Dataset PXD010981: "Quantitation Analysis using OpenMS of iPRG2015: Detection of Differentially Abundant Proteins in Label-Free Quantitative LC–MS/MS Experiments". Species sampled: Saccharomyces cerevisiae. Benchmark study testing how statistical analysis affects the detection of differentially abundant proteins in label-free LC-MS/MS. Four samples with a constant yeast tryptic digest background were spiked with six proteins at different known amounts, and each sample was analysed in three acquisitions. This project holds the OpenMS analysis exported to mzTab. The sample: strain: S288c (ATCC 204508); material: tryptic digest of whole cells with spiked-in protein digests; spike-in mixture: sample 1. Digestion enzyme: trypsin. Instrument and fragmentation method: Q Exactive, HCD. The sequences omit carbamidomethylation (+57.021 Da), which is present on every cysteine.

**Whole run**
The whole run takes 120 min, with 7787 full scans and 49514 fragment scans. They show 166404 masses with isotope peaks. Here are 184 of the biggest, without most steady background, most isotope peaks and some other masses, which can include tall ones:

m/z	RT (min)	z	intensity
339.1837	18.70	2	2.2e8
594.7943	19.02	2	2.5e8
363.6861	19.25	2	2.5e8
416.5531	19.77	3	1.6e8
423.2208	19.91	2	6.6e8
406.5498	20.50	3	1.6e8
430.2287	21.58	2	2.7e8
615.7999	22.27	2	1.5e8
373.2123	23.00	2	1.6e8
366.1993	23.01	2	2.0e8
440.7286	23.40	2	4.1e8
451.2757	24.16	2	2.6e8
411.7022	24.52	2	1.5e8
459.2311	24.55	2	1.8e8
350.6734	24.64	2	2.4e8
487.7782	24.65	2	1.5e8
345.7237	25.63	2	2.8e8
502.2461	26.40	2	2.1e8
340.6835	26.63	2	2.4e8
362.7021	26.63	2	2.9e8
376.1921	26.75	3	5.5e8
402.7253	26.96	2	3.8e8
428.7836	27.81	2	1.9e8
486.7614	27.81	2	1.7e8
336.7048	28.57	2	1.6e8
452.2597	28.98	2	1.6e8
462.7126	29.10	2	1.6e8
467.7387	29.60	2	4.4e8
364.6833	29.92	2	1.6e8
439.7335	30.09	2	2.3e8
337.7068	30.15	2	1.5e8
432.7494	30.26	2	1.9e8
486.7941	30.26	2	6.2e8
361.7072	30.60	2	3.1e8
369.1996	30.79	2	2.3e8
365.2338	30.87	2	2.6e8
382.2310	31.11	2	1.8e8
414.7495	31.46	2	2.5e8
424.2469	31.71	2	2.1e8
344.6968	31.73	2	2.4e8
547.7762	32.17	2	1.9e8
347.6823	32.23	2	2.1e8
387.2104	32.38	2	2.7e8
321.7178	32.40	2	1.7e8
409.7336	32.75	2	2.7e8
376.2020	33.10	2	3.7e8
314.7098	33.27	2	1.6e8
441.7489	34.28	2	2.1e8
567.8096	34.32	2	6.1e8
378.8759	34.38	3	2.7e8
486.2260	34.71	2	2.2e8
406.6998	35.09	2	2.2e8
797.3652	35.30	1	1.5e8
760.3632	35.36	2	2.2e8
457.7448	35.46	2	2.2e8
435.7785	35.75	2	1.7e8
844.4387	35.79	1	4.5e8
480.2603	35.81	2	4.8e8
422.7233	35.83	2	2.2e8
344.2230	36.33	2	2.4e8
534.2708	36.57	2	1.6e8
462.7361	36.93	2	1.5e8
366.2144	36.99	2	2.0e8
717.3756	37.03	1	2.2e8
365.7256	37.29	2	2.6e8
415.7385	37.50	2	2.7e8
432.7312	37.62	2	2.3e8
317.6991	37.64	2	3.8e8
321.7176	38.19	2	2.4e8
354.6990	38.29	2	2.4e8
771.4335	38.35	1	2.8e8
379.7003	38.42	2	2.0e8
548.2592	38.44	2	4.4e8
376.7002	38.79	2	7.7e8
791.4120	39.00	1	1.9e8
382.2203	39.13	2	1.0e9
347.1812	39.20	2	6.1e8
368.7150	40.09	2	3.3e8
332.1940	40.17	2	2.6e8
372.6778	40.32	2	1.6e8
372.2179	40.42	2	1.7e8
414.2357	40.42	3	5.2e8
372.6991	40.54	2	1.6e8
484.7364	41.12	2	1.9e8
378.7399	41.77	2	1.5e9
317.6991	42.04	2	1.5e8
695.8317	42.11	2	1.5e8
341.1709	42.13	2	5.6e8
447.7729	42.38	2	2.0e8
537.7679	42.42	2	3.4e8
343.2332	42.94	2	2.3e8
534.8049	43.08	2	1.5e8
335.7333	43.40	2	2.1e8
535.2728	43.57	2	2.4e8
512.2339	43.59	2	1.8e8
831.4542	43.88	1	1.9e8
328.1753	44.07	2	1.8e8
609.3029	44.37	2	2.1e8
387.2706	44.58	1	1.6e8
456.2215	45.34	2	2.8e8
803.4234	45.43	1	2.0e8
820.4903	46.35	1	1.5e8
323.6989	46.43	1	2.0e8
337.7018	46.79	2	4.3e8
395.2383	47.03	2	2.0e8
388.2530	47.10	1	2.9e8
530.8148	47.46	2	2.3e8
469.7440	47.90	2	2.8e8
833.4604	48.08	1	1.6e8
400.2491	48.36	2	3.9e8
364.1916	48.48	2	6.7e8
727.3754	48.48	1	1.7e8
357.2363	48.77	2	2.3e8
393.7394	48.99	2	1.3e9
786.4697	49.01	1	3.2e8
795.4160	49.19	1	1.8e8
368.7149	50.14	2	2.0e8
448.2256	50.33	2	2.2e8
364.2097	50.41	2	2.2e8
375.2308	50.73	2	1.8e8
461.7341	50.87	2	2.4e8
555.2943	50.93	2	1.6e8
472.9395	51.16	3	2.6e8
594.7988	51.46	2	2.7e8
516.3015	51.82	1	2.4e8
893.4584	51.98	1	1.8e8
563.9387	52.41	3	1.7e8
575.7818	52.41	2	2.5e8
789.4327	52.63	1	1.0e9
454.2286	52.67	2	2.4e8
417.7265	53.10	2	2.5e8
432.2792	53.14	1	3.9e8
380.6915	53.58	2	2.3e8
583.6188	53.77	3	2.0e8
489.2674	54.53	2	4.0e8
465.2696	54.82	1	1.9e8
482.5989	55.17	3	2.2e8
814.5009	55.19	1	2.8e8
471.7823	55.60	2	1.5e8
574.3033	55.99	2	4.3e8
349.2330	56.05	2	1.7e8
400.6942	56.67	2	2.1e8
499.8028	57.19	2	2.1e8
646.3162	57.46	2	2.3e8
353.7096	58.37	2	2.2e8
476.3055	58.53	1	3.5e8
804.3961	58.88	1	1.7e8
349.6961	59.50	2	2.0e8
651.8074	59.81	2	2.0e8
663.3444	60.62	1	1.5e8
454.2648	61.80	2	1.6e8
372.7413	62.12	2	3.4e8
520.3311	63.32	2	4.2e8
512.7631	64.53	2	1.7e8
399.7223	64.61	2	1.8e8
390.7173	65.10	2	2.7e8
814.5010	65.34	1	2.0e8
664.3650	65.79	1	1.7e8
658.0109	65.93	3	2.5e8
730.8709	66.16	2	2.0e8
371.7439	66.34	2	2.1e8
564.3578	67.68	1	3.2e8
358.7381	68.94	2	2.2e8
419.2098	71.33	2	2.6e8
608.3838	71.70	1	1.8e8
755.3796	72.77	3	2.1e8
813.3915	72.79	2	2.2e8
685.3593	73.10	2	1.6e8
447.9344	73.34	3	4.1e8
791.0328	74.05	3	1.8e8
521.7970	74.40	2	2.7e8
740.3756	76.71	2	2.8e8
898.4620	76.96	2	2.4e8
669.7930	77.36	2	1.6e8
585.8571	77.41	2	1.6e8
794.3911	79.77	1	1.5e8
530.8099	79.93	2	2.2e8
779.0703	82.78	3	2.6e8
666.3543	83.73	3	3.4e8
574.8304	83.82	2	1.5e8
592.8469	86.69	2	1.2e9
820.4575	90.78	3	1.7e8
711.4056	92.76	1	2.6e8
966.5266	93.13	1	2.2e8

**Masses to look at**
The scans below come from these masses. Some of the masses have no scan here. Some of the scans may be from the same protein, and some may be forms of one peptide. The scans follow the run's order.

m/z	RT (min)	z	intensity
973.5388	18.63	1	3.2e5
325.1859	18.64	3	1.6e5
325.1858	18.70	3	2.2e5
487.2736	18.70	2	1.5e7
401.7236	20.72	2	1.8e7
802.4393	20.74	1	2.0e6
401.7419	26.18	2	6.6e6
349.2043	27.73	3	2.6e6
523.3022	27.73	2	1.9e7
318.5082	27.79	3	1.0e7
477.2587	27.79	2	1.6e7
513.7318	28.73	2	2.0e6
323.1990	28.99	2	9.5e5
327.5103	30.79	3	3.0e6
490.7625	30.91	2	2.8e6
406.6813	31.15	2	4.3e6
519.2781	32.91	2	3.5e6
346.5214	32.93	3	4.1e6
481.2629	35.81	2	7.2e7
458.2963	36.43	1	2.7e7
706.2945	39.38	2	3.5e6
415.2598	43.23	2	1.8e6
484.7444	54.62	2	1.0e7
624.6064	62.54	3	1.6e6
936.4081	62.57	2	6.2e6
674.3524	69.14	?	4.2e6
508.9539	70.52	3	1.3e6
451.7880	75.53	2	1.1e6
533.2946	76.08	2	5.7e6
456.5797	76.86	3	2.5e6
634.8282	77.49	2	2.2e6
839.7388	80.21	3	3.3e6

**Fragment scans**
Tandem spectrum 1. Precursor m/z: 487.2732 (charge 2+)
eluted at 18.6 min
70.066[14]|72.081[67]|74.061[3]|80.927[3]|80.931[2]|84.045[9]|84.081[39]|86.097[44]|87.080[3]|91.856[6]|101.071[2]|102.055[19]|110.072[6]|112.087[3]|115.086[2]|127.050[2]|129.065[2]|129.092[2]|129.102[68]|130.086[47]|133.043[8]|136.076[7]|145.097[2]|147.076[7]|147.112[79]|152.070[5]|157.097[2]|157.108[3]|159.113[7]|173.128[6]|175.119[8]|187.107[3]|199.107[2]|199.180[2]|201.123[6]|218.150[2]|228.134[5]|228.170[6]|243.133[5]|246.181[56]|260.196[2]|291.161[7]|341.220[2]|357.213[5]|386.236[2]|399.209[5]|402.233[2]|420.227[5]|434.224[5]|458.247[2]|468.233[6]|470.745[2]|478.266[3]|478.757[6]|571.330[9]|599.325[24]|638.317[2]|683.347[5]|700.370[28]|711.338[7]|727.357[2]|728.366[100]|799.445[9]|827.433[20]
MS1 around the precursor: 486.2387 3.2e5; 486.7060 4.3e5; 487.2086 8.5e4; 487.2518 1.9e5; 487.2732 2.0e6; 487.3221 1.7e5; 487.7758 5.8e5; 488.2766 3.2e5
Fragment ions: y1+ (147.112) | y2+ (246.181) | b4+ (399.209) | b6+ (599.325) | b7+ (728.366) | b8+ (827.433) | y1-H2O+ (129.102) | y1-NH3+ (130.086) | y2-H2O+ (228.170) | y3-H2O+ (357.213) | b5-H2O+ (468.233) | b6-H2O++ (291.161) | b7-NH3+ (711.338) | a6+ (571.330) | a7+ (700.370) | a8+ (799.445) | precursor-H2O++ (478.266) | precursor-NH3++ (478.757) | internal SL-CO (173.128) | internal SL (201.123) | internal LE (243.133) | V immonium (72.081) | E-H2O immonium (84.045) | K-NH3 immonium (84.081) | L/I immonium (86.097) | Q immonium (101.071) | E immonium (102.055) | R-NH3 immonium (112.087)
Matches: {"RGGQSLEVK": 0.95}

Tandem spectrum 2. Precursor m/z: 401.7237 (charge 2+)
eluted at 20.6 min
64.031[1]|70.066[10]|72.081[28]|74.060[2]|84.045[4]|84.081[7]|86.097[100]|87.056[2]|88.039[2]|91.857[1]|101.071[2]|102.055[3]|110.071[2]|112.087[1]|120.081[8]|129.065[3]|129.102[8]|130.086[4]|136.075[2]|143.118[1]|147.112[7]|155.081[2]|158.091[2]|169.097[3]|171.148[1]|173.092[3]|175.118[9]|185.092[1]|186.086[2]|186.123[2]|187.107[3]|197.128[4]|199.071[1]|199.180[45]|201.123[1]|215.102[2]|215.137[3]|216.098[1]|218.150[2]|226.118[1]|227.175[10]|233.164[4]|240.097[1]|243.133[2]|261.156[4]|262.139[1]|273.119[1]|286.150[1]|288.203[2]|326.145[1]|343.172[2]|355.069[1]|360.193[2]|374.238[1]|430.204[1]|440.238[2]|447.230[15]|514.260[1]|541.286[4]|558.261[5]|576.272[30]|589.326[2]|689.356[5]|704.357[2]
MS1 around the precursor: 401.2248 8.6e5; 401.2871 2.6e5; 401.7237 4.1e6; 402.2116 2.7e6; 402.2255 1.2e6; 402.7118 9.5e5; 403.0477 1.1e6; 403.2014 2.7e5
Fragment ions: y1+ (175.118) | y4+ (447.230) | y5+ (576.272) | y6+ (689.356) | b2+ (227.175) | y1-NH3+ (158.091) | y2-NH3+ (286.150) | y3-NH3+ (343.172) | y4-NH3+ (430.204) | y5-H2O+ (558.261) | a2+ (199.180) | internal GQ (186.086) | internal LE-CO (215.137) | internal LE (243.133) | internal SGQ (273.119) | E-H2O immonium (84.045) | L/I immonium (86.097) | Q immonium (101.071) | E immonium (102.055) | R-NH3 immonium (112.087)
Matches: {"LLESGQR": 0.99}

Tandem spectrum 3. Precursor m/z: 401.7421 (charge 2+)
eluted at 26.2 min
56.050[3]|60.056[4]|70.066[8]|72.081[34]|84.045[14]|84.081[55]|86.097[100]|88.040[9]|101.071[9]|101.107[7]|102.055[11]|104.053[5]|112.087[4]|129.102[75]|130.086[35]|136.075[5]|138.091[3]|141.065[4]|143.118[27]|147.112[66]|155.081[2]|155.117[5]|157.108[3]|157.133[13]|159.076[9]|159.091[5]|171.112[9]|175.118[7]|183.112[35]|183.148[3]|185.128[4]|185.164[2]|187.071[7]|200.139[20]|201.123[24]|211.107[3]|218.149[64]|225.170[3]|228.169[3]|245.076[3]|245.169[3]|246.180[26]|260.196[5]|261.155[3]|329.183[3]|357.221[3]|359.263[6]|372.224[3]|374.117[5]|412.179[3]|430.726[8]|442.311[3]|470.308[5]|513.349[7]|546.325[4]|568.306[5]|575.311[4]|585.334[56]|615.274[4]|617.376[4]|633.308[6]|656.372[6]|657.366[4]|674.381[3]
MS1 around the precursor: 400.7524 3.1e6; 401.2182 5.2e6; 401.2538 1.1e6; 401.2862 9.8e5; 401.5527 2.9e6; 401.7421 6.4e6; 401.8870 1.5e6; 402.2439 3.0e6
Fragment ions: y1+ (147.112) | y2+ (218.149) | b3+ (357.221) | b4+ (470.308) | b5+ (585.334) | b6+ (656.372) | y1-H2O+ (129.102) | y1-NH3+ (130.086) | y2-H2O+ (200.139) | y2-NH3+ (201.123) | b5-NH3+ (568.306) | a4+ (442.311) | internal DA-CO (159.076) | internal DA (187.071) | K-NH3 immonium (84.081) | L/I immonium (86.097) | D immonium (88.040) | K immonium (101.107) | R-NH3 immonium (112.087)
Matches: {"RISLDAK": 0.95}

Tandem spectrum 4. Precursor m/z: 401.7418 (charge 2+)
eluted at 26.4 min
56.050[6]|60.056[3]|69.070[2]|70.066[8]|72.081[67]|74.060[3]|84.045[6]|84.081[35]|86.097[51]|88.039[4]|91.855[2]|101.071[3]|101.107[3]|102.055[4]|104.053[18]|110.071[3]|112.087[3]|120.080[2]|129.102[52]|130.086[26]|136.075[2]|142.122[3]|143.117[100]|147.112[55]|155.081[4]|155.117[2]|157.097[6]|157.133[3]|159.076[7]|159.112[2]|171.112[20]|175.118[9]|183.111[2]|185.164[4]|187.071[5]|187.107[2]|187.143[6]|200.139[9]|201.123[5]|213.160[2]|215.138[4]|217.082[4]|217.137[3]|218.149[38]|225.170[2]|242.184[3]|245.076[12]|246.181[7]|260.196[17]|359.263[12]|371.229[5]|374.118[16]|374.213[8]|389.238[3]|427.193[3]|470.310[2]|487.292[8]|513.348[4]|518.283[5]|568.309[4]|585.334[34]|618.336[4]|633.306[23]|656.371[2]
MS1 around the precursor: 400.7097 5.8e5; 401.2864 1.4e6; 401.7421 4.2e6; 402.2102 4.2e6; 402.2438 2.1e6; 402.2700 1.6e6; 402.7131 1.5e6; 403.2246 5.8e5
The same precursor as scan 3 and at about the same time. Recurring here: scan 3's b4+, b5+, b6+, y1+ and y2+.
Fragment ions: y1+ (147.112) | y2+ (218.149) | b4+ (470.310) | b5+ (585.334) | b6+ (656.371) | y1-H2O+ (129.102) | y1-NH3+ (130.086) | y2-H2O+ (200.139) | y2-NH3+ (201.123) | b5-NH3+ (568.309) | K-NH3 immonium (84.081) | L/I immonium (86.097) | D immonium (88.039) | K immonium (101.107) | R-NH3 immonium (112.087)
Matches: {"RISLDAK": 0.85}

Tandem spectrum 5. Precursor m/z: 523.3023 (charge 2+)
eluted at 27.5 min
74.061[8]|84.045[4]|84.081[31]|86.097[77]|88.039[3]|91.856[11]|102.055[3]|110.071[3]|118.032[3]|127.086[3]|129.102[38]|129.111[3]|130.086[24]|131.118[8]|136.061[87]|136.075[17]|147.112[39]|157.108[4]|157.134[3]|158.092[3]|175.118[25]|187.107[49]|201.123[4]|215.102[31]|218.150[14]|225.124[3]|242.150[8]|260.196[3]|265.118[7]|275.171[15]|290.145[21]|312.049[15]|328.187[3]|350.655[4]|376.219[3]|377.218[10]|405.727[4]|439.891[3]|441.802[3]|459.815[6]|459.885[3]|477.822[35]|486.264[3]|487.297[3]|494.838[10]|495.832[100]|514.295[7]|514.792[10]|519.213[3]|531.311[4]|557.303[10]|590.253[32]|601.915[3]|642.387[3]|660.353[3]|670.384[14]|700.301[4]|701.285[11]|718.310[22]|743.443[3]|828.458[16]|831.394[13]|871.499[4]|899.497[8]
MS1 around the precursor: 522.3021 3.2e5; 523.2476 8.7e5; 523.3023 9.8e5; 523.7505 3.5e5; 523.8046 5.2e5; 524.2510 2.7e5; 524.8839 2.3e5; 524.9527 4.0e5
Fragment ions: y1+ (147.112) | y2+ (218.150) | y3+ (275.171) | y4+ (376.219) | b4+ (486.264) | b5+ (557.303) | b6+ (670.384) | b8+ (828.458) | b9+ (899.497) | y1-H2O+ (129.102) | y1-NH3+ (130.086) | y2-NH3+ (201.123) | b7-H2O++ (377.218) | b8-H2O++ (405.727) | a1+ (129.111) | a9+ (871.499) | precursor-H2O++ (514.295) | precursor-NH3++ (514.792) | T immonium (74.061) | E-H2O immonium (84.045) | K-NH3 immonium (84.081) | L/I immonium (86.097) | E immonium (102.055)
Matches: {"RTVEALTGAK": 0.99}

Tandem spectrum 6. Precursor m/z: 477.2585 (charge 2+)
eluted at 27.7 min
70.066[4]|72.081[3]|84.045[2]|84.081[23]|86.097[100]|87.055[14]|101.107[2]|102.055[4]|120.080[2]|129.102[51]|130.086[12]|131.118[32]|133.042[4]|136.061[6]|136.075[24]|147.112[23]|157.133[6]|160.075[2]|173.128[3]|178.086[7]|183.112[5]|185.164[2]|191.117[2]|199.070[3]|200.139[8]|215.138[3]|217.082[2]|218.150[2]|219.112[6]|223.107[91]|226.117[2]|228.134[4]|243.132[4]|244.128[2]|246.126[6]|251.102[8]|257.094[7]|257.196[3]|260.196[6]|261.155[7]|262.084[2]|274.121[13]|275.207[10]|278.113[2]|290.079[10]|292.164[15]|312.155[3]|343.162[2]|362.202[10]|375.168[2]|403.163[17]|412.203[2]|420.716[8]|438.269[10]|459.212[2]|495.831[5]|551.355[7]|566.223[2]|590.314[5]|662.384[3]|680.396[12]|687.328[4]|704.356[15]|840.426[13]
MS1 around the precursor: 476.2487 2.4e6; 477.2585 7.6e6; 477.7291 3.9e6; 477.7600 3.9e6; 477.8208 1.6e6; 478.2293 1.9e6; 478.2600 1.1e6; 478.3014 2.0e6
Fragment ions: y1+ (147.112) | y2+ (275.207) | y3+ (438.269) | y4+ (551.355) | y5+ (680.396) | y6+ (840.426) | y6++ (420.716) | b2+ (274.121) | b3+ (403.163) | y1-H2O+ (129.102) | y1-NH3+ (130.086) | y2-H2O+ (257.196) | y5-H2O+ (662.384) | y6-NH3++ (412.203) | a2+ (246.126) | a3+ (375.168) | internal CEIY (566.223) | E-H2O immonium (84.045) | K-NH3 immonium (84.081) | L/I immonium (86.097) | K immonium (101.107) | E immonium (102.055) | C(cam) immonium (133.042) | Y immonium (136.075)
Matches: {"LCEIYKK": 0.99}

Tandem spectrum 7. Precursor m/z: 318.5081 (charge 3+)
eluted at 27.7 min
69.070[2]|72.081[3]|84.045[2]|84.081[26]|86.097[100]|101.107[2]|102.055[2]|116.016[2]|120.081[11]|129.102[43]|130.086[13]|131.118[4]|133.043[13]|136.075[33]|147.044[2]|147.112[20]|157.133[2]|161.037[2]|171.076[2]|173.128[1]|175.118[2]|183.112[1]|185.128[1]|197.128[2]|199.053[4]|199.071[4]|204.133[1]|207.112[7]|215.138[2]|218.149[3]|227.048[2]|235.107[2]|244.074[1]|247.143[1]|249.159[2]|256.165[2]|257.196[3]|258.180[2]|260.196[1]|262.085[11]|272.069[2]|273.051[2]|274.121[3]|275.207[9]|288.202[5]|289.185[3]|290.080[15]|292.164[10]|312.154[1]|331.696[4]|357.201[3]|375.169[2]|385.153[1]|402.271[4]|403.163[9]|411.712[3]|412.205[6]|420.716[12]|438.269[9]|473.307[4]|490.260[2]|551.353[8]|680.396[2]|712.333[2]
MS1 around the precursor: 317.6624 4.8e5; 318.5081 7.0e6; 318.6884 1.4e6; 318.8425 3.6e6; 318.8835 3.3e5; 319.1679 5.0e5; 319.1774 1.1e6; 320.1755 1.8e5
The same neutral mass as scan 6, in a different charge state and at about the same time. Shared peaks include scan 6's b2+, b3+, y1+, y2+, y3+, y4+, y5+ and y6++.
Fragment ions: y1+ (147.112) | y2+ (275.207) | y3+ (438.269) | y4+ (551.353) | y5+ (680.396) | y6++ (420.716) | b2+ (274.121) | b3+ (403.163) | y1-H2O+ (129.102) | y1-NH3+ (130.086) | y2-H2O+ (257.196) | y2-NH3+ (258.180) | y5-H2O++ (331.696) | y6-H2O++ (411.712) | y6-NH3++ (412.205) | b3-H2O+ (385.153) | a3+ (375.169) | internal CE-CO (262.085) | internal CE-H2O (272.069) | internal CE (290.080) | internal YK (292.164) | E-H2O immonium (84.045) | K-NH3 immonium (84.081) | L/I immonium (86.097) | K immonium (101.107) | E immonium (102.055) | C(cam) immonium (133.043) | Y immonium (136.075)
Matches: {"LCEIYKK": 0.99}

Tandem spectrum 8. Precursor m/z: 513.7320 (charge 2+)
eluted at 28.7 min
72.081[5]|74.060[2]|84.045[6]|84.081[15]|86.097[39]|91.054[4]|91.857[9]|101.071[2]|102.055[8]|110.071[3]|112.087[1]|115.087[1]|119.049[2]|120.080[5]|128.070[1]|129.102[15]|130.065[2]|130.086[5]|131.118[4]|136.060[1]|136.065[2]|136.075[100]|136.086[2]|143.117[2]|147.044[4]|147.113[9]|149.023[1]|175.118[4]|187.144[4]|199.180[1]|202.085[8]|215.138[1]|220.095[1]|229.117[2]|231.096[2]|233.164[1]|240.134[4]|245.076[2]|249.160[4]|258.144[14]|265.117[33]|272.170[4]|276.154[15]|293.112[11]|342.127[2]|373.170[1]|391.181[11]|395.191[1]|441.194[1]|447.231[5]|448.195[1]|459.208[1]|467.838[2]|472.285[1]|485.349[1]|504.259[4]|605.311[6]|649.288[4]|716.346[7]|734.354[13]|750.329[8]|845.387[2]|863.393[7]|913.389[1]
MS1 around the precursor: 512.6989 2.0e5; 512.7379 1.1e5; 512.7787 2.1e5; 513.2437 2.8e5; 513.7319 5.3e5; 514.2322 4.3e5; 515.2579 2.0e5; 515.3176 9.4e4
Fragment ions: y1+ (147.113) | y2+ (276.154) | y3+ (391.181) | y4+ (504.259) | y5+ (605.311) | y6+ (734.354) | y7+ (863.393) | b2+ (293.112) | y1-H2O+ (129.102) | y1-NH3+ (130.086) | y2-H2O+ (258.144) | y3-H2O+ (373.170) | y6-H2O+ (716.346) | y7-H2O+ (845.387) | a2+ (265.117) | internal TI-CO (187.144) | internal TI (215.138) | internal ID (229.117) | internal ET (231.096) | internal DE (245.076) | internal ETID (459.208) | T immonium (74.060) | E-H2O immonium (84.045) | K-NH3 immonium (84.081) | L/I immonium (86.097) | E immonium (102.055) | Y immonium (136.075)
Matches: {"YEETIDEK": 0.99}

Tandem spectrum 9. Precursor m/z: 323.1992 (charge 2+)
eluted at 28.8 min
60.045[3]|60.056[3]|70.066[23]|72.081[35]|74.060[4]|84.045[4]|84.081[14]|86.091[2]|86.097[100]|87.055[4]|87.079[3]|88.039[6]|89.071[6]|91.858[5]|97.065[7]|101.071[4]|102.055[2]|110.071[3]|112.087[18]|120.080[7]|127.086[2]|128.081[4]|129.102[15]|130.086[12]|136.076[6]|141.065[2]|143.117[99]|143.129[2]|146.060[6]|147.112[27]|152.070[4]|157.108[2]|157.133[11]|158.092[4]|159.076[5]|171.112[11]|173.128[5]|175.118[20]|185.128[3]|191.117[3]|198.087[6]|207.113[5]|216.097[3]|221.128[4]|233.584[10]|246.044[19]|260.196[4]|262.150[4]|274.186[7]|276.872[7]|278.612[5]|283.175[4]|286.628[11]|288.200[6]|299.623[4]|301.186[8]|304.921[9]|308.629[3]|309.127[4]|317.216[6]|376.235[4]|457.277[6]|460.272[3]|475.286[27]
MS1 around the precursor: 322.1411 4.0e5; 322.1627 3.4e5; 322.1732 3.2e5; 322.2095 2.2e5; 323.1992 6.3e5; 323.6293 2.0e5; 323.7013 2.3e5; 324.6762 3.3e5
Fragment ions: y1+ (147.112) | y2+ (260.196) | y3+ (317.216) | y5+ (475.286) | b2+ (171.112) | y1-H2O+ (129.102) | y1-NH3+ (130.086) | y5-H2O+ (457.277) | a2+ (143.117) | internal GT-H2O (141.065) | internal GT (159.076) | internal GTG-H2O (198.087) | internal GTG (216.097) | T immonium (74.060) | K-NH3 immonium (84.081) | L/I immonium (86.097)
Matches: {"GLGTGLK": 0.50, "GLGTGIK": 0.40}

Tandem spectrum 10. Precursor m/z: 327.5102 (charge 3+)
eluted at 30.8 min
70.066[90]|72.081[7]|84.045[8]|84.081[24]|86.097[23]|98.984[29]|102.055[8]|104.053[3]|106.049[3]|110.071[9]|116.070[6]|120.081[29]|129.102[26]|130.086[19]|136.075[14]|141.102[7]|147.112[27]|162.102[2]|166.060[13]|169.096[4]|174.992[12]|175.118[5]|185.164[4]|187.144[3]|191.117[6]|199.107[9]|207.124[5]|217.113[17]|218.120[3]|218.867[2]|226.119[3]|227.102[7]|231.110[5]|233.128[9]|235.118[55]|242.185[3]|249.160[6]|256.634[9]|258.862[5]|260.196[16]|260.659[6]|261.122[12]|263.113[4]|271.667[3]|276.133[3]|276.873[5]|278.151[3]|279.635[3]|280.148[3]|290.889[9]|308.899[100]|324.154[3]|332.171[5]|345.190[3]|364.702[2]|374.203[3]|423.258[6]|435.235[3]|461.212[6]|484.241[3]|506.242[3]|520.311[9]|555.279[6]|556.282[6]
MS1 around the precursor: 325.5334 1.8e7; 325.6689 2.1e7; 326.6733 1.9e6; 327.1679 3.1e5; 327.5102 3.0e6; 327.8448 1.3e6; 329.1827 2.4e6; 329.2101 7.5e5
Fragment ions: y1+ (147.112) | y2+ (260.196) | y3+ (423.258) | y4+ (520.311) | y4++ (260.659) | b2+ (235.118) | b3+ (332.171) | b4+ (461.212) | b4++ (231.110) | b5++ (279.635) | y1-H2O+ (129.102) | y1-NH3+ (130.086) | y2-H2O+ (242.185) | y6-H2O++ (364.702) | a2+ (207.124) | internal PE-CO (199.107) | internal PE (227.102) | internal PY-CO (233.128) | internal PY (261.122) | internal PEP (324.154) | internal PYL (374.203) | P immonium (70.066) | E-H2O immonium (84.045) | K-NH3 immonium (84.081) | L/I immonium (86.097) | E immonium (102.055) | H immonium (110.071) | Y immonium (136.075)
Matches: {"PHPEPYLK": 0.99}

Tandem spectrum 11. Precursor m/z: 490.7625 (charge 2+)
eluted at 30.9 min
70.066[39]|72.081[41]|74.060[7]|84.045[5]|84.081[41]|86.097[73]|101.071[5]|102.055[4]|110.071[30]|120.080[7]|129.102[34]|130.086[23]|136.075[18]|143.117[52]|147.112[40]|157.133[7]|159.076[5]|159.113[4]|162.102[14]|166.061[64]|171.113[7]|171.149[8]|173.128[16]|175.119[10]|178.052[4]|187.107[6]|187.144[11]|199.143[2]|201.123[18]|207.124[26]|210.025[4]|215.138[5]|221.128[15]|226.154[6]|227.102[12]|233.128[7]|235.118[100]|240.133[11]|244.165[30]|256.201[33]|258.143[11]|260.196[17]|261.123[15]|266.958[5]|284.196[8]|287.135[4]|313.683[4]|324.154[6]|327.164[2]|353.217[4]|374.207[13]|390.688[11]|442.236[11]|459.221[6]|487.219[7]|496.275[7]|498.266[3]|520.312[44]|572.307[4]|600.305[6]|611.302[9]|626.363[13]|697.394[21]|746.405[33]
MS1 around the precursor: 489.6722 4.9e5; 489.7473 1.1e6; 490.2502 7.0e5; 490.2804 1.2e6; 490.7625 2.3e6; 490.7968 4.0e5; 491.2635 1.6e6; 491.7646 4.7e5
Same neutral mass as scan 10, in a different charge state and at about the same time. The peaks in common include that scan's b2+, y1+, y2+ and y4+.
Fragment ions: y1+ (147.112) | y2+ (260.196) | y4+ (520.312) | y6+ (746.405) | y7++ (442.236) | b2+ (235.118) | y1-H2O+ (129.102) | y1-NH3+ (130.086) | a2+ (207.124) | internal PE (227.102) | internal PY-CO (233.128) | internal PY (261.123) | internal PEP (324.154) | internal PYL (374.207) | internal PEPY (487.219) | internal PEPYL (600.305) | P immonium (70.066) | E-H2O immonium (84.045) | K-NH3 immonium (84.081) | L/I immonium (86.097) | E immonium (102.055) | H immonium (110.071) | Y immonium (136.075)
Matches: {"PHPEPYLK": 0.95}

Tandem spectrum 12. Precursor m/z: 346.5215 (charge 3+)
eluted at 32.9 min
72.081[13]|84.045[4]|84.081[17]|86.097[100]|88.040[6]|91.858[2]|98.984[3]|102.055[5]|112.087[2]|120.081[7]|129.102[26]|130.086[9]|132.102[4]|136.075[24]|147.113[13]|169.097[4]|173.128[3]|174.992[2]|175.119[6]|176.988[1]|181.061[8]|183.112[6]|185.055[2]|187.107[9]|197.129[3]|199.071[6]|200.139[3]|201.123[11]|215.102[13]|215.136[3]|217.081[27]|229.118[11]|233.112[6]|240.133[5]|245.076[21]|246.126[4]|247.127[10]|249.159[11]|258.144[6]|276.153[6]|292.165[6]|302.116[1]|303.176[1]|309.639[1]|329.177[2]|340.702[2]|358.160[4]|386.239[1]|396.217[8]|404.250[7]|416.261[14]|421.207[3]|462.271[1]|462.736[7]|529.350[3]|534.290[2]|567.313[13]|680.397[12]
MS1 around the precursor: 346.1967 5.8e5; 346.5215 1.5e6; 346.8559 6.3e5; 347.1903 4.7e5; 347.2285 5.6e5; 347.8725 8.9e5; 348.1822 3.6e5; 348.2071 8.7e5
Fragment ions: y1+ (147.113) | y2+ (276.153) | y3+ (404.250) | y4+ (567.313) | y5+ (680.397) | y5++ (340.702) | y7++ (462.736) | b2+ (229.118) | b3+ (358.160) | y1-H2O+ (129.102) | y1-NH3+ (130.086) | y2-H2O+ (258.144) | y3-H2O+ (386.239) | y6-H2O++ (396.217) | a2+ (201.123) | internal DE-CO (217.081) | internal DE (245.076) | internal YK (292.165) | internal YKE (421.207) | internal ELYK (534.290) | E-H2O immonium (84.045) | K-NH3 immonium (84.081) | L/I immonium (86.097) | D immonium (88.040) | E immonium (102.055) | Y immonium (136.075)
Matches: {"LDELYKEK": 0.99}

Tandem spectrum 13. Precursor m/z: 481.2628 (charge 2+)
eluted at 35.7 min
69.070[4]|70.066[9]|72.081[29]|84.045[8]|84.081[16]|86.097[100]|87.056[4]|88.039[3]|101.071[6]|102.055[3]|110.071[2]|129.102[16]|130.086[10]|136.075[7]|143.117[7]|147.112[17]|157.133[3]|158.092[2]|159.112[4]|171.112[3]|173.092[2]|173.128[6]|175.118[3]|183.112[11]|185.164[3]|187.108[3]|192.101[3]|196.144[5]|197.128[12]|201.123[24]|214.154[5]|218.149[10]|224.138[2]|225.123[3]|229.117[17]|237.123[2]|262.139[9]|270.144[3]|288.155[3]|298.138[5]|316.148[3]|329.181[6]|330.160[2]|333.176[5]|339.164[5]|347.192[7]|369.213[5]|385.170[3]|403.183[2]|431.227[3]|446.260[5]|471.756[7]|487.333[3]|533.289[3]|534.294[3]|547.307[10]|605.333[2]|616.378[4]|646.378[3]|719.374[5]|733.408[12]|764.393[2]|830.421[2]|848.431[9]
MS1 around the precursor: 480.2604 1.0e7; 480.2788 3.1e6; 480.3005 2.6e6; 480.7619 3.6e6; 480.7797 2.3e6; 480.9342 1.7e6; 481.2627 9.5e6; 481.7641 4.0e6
Fragment ions: y1+ (147.112) | y2+ (218.149) | y3+ (347.192) | y4+ (446.260) | y5+ (547.307) | y6+ (646.378) | y7+ (733.408) | y8+ (848.431) | b2+ (229.117) | b3+ (316.148) | y1-H2O+ (129.102) | y1-NH3+ (130.086) | y3-H2O+ (329.181) | y8-H2O+ (830.421) | b3-H2O+ (298.138) | a2+ (201.123) | a3+ (288.155) | internal SV-CO (159.112) | internal SV (187.108) | internal DSVT (403.183) | V immonium (72.081) | E-H2O immonium (84.045) | K-NH3 immonium (84.081) | L/I immonium (86.097) | D immonium (88.039) | E immonium (102.055)
Matches: {"IDSVTVEAK": 0.99}

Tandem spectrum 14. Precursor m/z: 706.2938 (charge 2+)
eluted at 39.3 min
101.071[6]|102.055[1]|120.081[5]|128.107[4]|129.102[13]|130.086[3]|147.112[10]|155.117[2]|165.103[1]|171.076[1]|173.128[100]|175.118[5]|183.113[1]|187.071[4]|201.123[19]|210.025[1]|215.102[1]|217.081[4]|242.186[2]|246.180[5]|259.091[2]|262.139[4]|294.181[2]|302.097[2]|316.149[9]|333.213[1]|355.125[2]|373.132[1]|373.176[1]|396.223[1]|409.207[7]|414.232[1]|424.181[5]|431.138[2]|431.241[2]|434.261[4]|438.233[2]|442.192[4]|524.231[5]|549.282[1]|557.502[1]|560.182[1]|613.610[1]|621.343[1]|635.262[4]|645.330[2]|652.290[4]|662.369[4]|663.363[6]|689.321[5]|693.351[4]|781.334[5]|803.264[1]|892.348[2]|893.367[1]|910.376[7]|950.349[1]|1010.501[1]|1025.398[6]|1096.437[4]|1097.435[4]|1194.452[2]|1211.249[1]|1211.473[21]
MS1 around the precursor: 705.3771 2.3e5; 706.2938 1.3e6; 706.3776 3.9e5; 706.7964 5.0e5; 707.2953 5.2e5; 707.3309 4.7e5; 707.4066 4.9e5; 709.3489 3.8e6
Fragment ions: y1+ (147.112) | y2+ (262.139) | y3+ (409.207) | y4+ (524.231) | y5+ (652.290) | y6+ (781.334) | y7+ (910.376) | y8+ (1025.398) | y9+ (1096.437) | y10+ (1211.473) | b2+ (201.123) | b3+ (316.149) | y1-H2O+ (129.102) | y1-NH3+ (130.086) | y5-NH3+ (635.262) | b2-H2O+ (183.113) | a2+ (173.128) | internal DA (187.071) | internal VD (215.102) | internal EE (259.091) | internal DAD (302.097) | internal EQD-H2O (355.125) | internal EQD (373.132) | internal DADE (431.138) | Q immonium (101.071) | E immonium (102.055) | F immonium (120.081) | y9+ isotope (1097.435)
Matches: {"TVDADEEQDFDK": 0.99}

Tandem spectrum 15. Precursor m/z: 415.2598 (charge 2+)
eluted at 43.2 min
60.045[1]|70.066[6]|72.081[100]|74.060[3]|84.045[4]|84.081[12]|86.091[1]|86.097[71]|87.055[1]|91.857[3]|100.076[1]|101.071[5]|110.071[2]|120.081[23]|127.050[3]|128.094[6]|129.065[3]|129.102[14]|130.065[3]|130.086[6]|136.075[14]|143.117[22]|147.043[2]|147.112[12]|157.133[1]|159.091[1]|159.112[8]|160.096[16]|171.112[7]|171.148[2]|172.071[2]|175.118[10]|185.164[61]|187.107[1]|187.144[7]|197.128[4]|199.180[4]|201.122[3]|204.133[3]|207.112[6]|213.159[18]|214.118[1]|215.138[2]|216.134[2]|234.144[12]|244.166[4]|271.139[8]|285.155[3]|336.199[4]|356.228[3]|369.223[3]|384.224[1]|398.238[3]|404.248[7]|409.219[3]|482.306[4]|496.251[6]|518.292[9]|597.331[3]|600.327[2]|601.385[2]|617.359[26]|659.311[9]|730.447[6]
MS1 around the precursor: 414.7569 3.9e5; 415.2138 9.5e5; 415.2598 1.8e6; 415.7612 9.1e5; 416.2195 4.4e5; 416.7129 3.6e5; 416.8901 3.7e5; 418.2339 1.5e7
Fragment ions: y1+ (147.112) | y2+ (234.144) | y4+ (404.248) | y5+ (518.292) | y6+ (617.359) | y7+ (730.447) | b2+ (213.159) | y1-H2O+ (129.102) | y1-NH3+ (130.086) | y2-H2O+ (216.134) | a2+ (185.164) | internal GL-CO (143.117) | internal GL (171.112) | internal NG (172.071) | internal LS (201.122) | internal VN (214.118) | internal VNG (271.139) | internal NGL (285.155) | internal LVNG (384.224) | S immonium (60.045) | V immonium (72.081) | K-NH3 immonium (84.081) | L/I immonium (86.097) | N immonium (87.055)
Matches: {"VLVNGLSK": 0.99}

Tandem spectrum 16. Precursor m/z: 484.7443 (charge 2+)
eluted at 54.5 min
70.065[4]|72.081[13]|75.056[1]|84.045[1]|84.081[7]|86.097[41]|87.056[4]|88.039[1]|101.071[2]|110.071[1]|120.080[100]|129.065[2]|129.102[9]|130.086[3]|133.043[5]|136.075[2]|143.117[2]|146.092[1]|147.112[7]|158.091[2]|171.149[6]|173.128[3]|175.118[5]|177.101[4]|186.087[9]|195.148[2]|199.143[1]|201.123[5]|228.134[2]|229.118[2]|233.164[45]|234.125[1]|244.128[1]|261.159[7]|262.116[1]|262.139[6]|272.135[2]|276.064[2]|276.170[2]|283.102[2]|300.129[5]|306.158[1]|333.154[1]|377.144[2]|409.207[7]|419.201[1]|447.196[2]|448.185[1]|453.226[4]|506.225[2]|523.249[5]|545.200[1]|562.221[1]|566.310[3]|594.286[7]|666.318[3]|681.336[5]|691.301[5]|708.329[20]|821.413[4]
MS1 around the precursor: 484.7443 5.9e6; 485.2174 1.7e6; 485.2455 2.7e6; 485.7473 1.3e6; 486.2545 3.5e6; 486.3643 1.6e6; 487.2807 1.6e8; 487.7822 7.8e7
Fragment ions: y1+ (147.112) | y2+ (262.139) | y3+ (409.207) | y4+ (523.249) | y5+ (594.286) | y6+ (708.329) | y7+ (821.413) | b2+ (261.159) | y1-H2O+ (129.102) | y1-NH3+ (130.086) | y2-H2O+ (244.128) | y4-NH3+ (506.225) | y6-NH3+ (691.301) | a2+ (233.164) | internal NA-CO (158.091) | internal NA (186.087) | internal LN (228.134) | internal NF-CO (234.125) | internal NF (262.116) | internal NAN (300.129) | internal ANF (333.154) | internal NFD (377.144) | internal NANF (447.196) | K-NH3 immonium (84.081) | L/I immonium (86.097) | N immonium (87.056) | D immonium (88.039) | F immonium (120.080)
Matches: {"FLNANFDK": 0.99}

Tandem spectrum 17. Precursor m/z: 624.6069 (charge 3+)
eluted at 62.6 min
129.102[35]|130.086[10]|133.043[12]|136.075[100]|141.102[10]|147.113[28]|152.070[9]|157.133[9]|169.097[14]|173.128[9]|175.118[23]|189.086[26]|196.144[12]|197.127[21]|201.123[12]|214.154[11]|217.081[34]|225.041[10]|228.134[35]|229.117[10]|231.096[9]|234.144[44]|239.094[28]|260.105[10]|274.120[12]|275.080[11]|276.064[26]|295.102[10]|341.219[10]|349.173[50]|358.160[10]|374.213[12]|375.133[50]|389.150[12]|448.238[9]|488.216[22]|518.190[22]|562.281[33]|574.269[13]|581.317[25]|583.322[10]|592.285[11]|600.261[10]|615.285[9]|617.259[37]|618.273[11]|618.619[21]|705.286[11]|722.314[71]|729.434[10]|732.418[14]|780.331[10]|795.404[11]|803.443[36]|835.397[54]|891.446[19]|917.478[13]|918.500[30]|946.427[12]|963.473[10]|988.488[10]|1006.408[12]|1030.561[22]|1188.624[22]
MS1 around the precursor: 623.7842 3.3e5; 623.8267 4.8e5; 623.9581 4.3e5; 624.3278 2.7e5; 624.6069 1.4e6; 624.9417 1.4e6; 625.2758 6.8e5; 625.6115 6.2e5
Fragment ions: y1+ (147.113) | y2+ (234.144) | y3+ (349.173) | y4+ (448.238) | y5+ (562.281) | y6+ (722.314) | y7+ (835.397) | b2+ (260.105) | b3+ (375.133) | b4+ (488.216) | b5+ (617.259) | b6+ (780.331) | y1-H2O+ (129.102) | y1-NH3+ (130.086) | y6-NH3+ (705.286) | y8-NH3+ (946.427) | internal DI-CO (201.123) | internal DI (229.117) | internal LC (274.120) | internal CN (275.080) | internal CD (276.064) | internal DIE (358.160) | internal CDI (389.150) | internal CDIE (518.190) | C(cam) immonium (133.043) | Y immonium (136.075)
Matches: {"VCDIEYEQLCNVDSK": 0.99}

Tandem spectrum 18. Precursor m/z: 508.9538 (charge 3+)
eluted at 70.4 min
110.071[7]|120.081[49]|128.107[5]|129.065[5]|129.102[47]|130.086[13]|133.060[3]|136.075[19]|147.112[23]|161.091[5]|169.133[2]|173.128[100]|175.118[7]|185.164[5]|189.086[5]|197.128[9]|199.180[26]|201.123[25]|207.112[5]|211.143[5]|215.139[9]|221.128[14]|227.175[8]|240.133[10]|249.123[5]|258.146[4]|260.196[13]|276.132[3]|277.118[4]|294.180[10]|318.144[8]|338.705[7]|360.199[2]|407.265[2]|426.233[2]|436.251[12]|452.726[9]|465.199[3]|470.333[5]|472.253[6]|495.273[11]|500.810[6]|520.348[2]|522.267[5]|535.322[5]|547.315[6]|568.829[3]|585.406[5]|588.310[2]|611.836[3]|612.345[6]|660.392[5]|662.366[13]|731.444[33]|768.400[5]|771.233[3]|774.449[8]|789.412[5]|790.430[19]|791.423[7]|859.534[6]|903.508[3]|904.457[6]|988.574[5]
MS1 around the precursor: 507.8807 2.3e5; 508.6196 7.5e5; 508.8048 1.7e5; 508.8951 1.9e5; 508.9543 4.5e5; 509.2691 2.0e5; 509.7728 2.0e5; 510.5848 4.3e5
Fragment ions: no ion series assigned
Matches: unknown

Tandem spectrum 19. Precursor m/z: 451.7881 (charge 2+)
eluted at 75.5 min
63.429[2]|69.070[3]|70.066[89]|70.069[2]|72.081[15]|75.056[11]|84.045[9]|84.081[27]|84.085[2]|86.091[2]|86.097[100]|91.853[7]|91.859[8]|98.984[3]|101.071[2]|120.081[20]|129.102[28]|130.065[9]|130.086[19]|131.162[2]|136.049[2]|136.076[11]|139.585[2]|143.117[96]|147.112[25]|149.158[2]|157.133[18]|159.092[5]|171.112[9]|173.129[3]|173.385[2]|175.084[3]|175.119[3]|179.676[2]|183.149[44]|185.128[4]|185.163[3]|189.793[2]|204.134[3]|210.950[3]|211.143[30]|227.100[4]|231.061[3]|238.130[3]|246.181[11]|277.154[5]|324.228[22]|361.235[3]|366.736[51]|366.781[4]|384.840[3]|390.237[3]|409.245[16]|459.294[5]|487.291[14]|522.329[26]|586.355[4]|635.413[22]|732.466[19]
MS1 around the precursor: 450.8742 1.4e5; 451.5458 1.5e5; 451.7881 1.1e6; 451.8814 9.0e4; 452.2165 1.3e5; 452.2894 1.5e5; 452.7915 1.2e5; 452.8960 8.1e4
Fragment ions: y1+ (147.112) | y2+ (246.181) | y3+ (409.245) | y4+ (522.329) | y5+ (635.413) | y6+ (732.466) | y6++ (366.736) | b2+ (171.112) | y1-H2O+ (129.102) | y1-NH3+ (130.086) | a2+ (143.117) | internal IP-CO (183.149) | internal IP (211.143) | internal IY (277.154) | internal IPL (324.228) | internal LIY (390.237) | internal PLIY (487.291) | P immonium (70.066) | V immonium (72.081) | K-NH3 immonium (84.081) | L/I immonium (86.097) | Y immonium (136.076)
Matches: {"GIPLIYVK": 0.99}

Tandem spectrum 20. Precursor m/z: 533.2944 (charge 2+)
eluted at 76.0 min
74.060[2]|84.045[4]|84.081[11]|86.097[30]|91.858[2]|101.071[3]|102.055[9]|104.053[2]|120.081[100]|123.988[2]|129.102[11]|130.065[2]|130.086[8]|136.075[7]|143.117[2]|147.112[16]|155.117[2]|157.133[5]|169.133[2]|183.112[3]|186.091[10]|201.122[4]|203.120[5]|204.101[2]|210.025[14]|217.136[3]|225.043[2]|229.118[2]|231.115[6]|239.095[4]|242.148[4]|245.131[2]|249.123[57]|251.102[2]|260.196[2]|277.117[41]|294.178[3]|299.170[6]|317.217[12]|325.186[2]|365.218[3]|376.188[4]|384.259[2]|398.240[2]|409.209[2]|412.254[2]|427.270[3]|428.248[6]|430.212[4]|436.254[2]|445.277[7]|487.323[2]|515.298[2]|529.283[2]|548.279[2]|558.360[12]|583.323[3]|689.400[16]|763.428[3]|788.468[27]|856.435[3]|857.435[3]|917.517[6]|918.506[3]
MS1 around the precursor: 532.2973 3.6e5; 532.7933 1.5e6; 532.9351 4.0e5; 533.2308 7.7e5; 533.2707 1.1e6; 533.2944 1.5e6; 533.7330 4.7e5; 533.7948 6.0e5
Fragment ions: y1+ (147.112) | y2+ (260.196) | y3+ (317.217) | y4+ (445.277) | y5+ (558.360) | y6+ (689.400) | y7+ (788.468) | y8+ (917.517) | b2+ (277.117) | b3+ (376.188) | y1-H2O+ (129.102) | y1-NH3+ (130.086) | y4-NH3+ (428.248) | a2+ (249.123) | internal EV-CO (201.122) | internal VM-CO (203.120) | internal ML-CO (217.136) | internal EV (229.118) | internal VM (231.115) | internal LQ (242.148) | internal ML (245.131) | internal LQG (299.170) | internal LQGI (412.254) | internal MLQG (430.212) | E-H2O immonium (84.045) | K-NH3 immonium (84.081) | L/I immonium (86.097) | Q immonium (101.071) | E immonium (102.055) | M immonium (104.053) | F immonium (120.081)
Matches: {"FEVMLQGIK at M+1": 0.99}

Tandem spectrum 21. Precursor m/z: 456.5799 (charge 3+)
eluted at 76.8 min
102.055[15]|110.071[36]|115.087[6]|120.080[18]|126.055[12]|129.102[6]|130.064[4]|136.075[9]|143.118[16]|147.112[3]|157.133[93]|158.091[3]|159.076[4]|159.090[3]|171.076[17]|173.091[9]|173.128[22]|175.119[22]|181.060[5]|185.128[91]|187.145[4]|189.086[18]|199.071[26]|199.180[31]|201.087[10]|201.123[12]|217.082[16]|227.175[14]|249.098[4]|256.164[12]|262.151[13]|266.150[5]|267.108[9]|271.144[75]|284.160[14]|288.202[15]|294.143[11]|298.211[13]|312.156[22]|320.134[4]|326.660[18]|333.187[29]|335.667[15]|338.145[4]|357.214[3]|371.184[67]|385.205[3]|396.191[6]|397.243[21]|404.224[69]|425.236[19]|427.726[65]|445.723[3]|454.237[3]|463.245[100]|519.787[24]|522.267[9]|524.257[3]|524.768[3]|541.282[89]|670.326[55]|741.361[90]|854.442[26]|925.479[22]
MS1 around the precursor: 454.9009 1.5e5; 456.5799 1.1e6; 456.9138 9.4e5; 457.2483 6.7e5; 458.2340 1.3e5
Fragment ions: y1+ (175.119) | y2+ (262.151) | y3+ (333.187) | y4+ (404.224) | y5+ (541.282) | y5++ (271.144) | y6+ (670.326) | y6++ (335.667) | y7+ (741.361) | y7++ (371.184) | y8+ (854.442) | y8++ (427.726) | y9+ (925.479) | y9++ (463.245) | y10++ (519.787) | b2+ (217.082) | y1-NH3+ (158.091) | y5-NH3+ (524.257) | y6-H2O++ (326.660) | y9-H2O++ (454.237) | b2-H2O+ (199.071) | b3-H2O+ (312.156) | b4-H2O+ (425.236) | a1+ (102.055) | a2+ (189.086) | internal IA-CO (157.133) | internal AS (159.076) | internal AE-CO (173.091) | internal SI-CO (173.128) | internal IA (185.128) | internal II-CO (199.180) | internal AE (201.087) | internal SI (201.123) | internal II (227.175) | internal EH-H2O (249.098) | internal ALA (256.164) | internal EH (267.108) | internal IIA (298.211) | internal AEH-H2O (320.134) | internal AEH (338.145) | internal ALAE (385.205) | H immonium (110.071)
Matches: {"ESIIALAEHAASR": 0.99}

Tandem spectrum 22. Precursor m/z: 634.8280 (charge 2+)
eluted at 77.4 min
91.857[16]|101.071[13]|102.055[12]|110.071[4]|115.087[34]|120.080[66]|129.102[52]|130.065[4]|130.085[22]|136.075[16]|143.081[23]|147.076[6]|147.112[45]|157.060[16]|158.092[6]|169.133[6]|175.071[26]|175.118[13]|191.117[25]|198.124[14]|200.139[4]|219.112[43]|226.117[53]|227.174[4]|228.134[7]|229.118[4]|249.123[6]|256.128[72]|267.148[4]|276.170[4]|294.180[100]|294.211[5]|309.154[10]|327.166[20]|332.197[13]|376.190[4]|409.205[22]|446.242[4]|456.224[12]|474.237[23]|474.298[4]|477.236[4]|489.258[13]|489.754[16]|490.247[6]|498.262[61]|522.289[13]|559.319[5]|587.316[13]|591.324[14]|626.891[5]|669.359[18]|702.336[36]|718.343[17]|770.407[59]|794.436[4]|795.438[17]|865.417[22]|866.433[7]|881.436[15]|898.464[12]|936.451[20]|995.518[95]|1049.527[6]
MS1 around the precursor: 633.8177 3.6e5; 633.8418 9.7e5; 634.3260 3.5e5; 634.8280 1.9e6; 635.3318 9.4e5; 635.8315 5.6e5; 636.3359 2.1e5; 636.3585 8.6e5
Fragment ions: y1+ (147.112) | y2+ (294.180) | y3+ (409.205) | y4+ (522.289) | y5+ (669.359) | y6+ (770.407) | y7+ (898.464) | y8+ (995.518) | y8++ (498.262) | b2+ (175.071) | y1-H2O+ (129.102) | y1-NH3+ (130.085) | y2-H2O+ (276.170) | y7-NH3+ (881.436) | y8-H2O++ (489.258) | y8-NH3++ (489.754) | b2-H2O+ (157.060) | b3-H2O+ (256.128) | a2+ (147.076) | internal PQ-CO (198.124) | internal PQ (226.117) | internal ID (229.118) | internal TF (249.123) | internal PQT-H2O (309.154) | internal PQT (327.166) | internal PQTF (474.237) | internal TFID (477.236) | internal PQTFI (587.316) | Q immonium (101.071) | F immonium (120.080)
Matches: {"SSVPQTFIDFK": 0.99}

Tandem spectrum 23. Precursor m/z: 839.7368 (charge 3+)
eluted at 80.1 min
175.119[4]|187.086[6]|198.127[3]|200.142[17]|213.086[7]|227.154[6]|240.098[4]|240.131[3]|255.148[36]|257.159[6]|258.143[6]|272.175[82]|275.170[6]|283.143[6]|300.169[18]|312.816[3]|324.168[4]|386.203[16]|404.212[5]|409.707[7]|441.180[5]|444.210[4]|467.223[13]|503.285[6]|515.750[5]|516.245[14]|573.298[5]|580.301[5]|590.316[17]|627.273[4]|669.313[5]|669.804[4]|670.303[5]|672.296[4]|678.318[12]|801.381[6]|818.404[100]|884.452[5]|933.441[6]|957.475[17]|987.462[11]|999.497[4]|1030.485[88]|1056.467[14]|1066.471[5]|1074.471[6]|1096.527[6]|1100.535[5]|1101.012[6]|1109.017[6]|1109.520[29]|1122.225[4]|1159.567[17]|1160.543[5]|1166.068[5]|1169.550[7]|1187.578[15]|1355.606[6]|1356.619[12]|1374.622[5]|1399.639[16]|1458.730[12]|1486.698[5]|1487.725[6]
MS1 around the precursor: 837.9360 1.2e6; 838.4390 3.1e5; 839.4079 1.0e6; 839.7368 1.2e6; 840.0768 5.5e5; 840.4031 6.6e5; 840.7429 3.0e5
Fragment ions: y2+ (275.170) | y3+ (404.212) | y4+ (503.285) | y5+ (590.316) | y7+ (818.404) | y7++ (409.707) | y8+ (933.441) | y8++ (467.223) | y9+ (1030.485) | y9++ (515.750) | y20++ (1109.520) | y21++ (1166.068) | b2+ (300.169) | b12+ (1374.622) | b13+ (1487.725) | y2-H2O+ (257.159) | y2-NH3+ (258.143) | y3-H2O+ (386.203) | y5-NH3+ (573.298) | y7-NH3+ (801.381) | y20-H2O++ (1100.535) | y20-NH3++ (1101.012) | b12-H2O+ (1356.619) | a2+ (272.175) | internal PD (213.086) | internal PDPM (441.180) | internal N[Deamidated]QSL (444.210)
Matches: {"WLSTDLRDGN[Deamidated]QSLPDPMSVEQK": 0.35, "WLSTDLRDGNQ[Deamidated]SLPDPMSVEQK": 0.10}

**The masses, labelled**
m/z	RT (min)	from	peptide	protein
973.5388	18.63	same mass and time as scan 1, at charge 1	RGGQSLEVK	OLA1
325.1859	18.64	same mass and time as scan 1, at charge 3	RGGQSLEVK	OLA1
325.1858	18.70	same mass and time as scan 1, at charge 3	RGGQSLEVK	OLA1
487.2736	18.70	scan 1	RGGQSLEVK	OLA1
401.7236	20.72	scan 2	LLESGQR	OLA1
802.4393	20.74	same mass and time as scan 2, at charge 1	LLESGQR	OLA1
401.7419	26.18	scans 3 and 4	RISLDAK	PRO2
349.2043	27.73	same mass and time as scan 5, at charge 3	RTVEALTGAK	LEU4 (or a close relative)
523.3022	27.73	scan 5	RTVEALTGAK	LEU4 (or a close relative)
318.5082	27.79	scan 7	LCEIYKK	OLA1
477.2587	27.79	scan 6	LCEIYKK	OLA1
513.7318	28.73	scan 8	YEETIDEK	TCB1
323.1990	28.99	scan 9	GLGTGLK (I or L uncertain)	TCB1 (or a close relative)
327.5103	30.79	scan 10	PHPEPYLK	GPP1 (or a close relative)
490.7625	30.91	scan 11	PHPEPYLK	GPP1 (or a close relative)
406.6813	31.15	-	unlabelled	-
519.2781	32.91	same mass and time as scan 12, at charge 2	LDELYKEK	CDC37
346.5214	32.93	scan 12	LDELYKEK	CDC37
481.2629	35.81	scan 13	IDSVTVEAK	CDC37
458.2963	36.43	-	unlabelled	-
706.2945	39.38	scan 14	TVDADEEQDFDK	PRO2
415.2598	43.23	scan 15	VLVNGLSK	TCB1
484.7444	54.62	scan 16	FLNANFDK	CDC37
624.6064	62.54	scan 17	VCDIEYEQLCNVDSK	ASP1
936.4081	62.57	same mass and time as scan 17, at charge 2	VCDIEYEQLCNVDSK	ASP1
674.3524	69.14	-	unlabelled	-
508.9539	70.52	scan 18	unlabelled	-
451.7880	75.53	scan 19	GIPLIYVK	SKY1
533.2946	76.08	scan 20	FEVMLQGIK at M+1	PRO2
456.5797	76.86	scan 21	ESIIALAEHAASR	LEU4
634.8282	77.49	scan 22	SSVPQTFIDFK	CDC37
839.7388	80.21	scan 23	WLSTDLRDGN[Deamidated]QSLPDPMSVEQK (only a guess)	LEU4, if the peptide is right

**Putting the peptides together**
- Scans 1, 2, 6 and 7: 3 peptides of Obg-like ATPase 1 (OLA1, P38219). These scans cover residues 73-79, 173-181 and 196-202 of its 394 residues.
- Scans 3, 4, 14 and 20: 3 peptides of Gamma-glutamyl phosphate reductase (PRO2, P54885). These scans cover residues 76-84, 245-251 and 316-327 of its 456 residues.
- Scans 5 and 21: 2 peptides of 2-isopropylmalate synthase (LEU4, P06208). These scans cover residues 4-16 and 140-149 of its 619 residues. 1 of the peptides could also come from a close relative. Scan 23 may belong here too.
- Scans 8, 9 and 15: 3 peptides of Tricalbin-1 (TCB1, Q12466). These scans cover residues 685-692, 756-763 and 1137-1143 of its 1186 residues. 1 of the peptides could also come from a close relative.
- Scans 12, 13, 16 and 22: 4 peptides of Hsp90 co-chaperone Cdc37 (CDC37, P06101). These scans cover residues 87-94, 149-157, 160-167 and 218-228 of its 506 residues.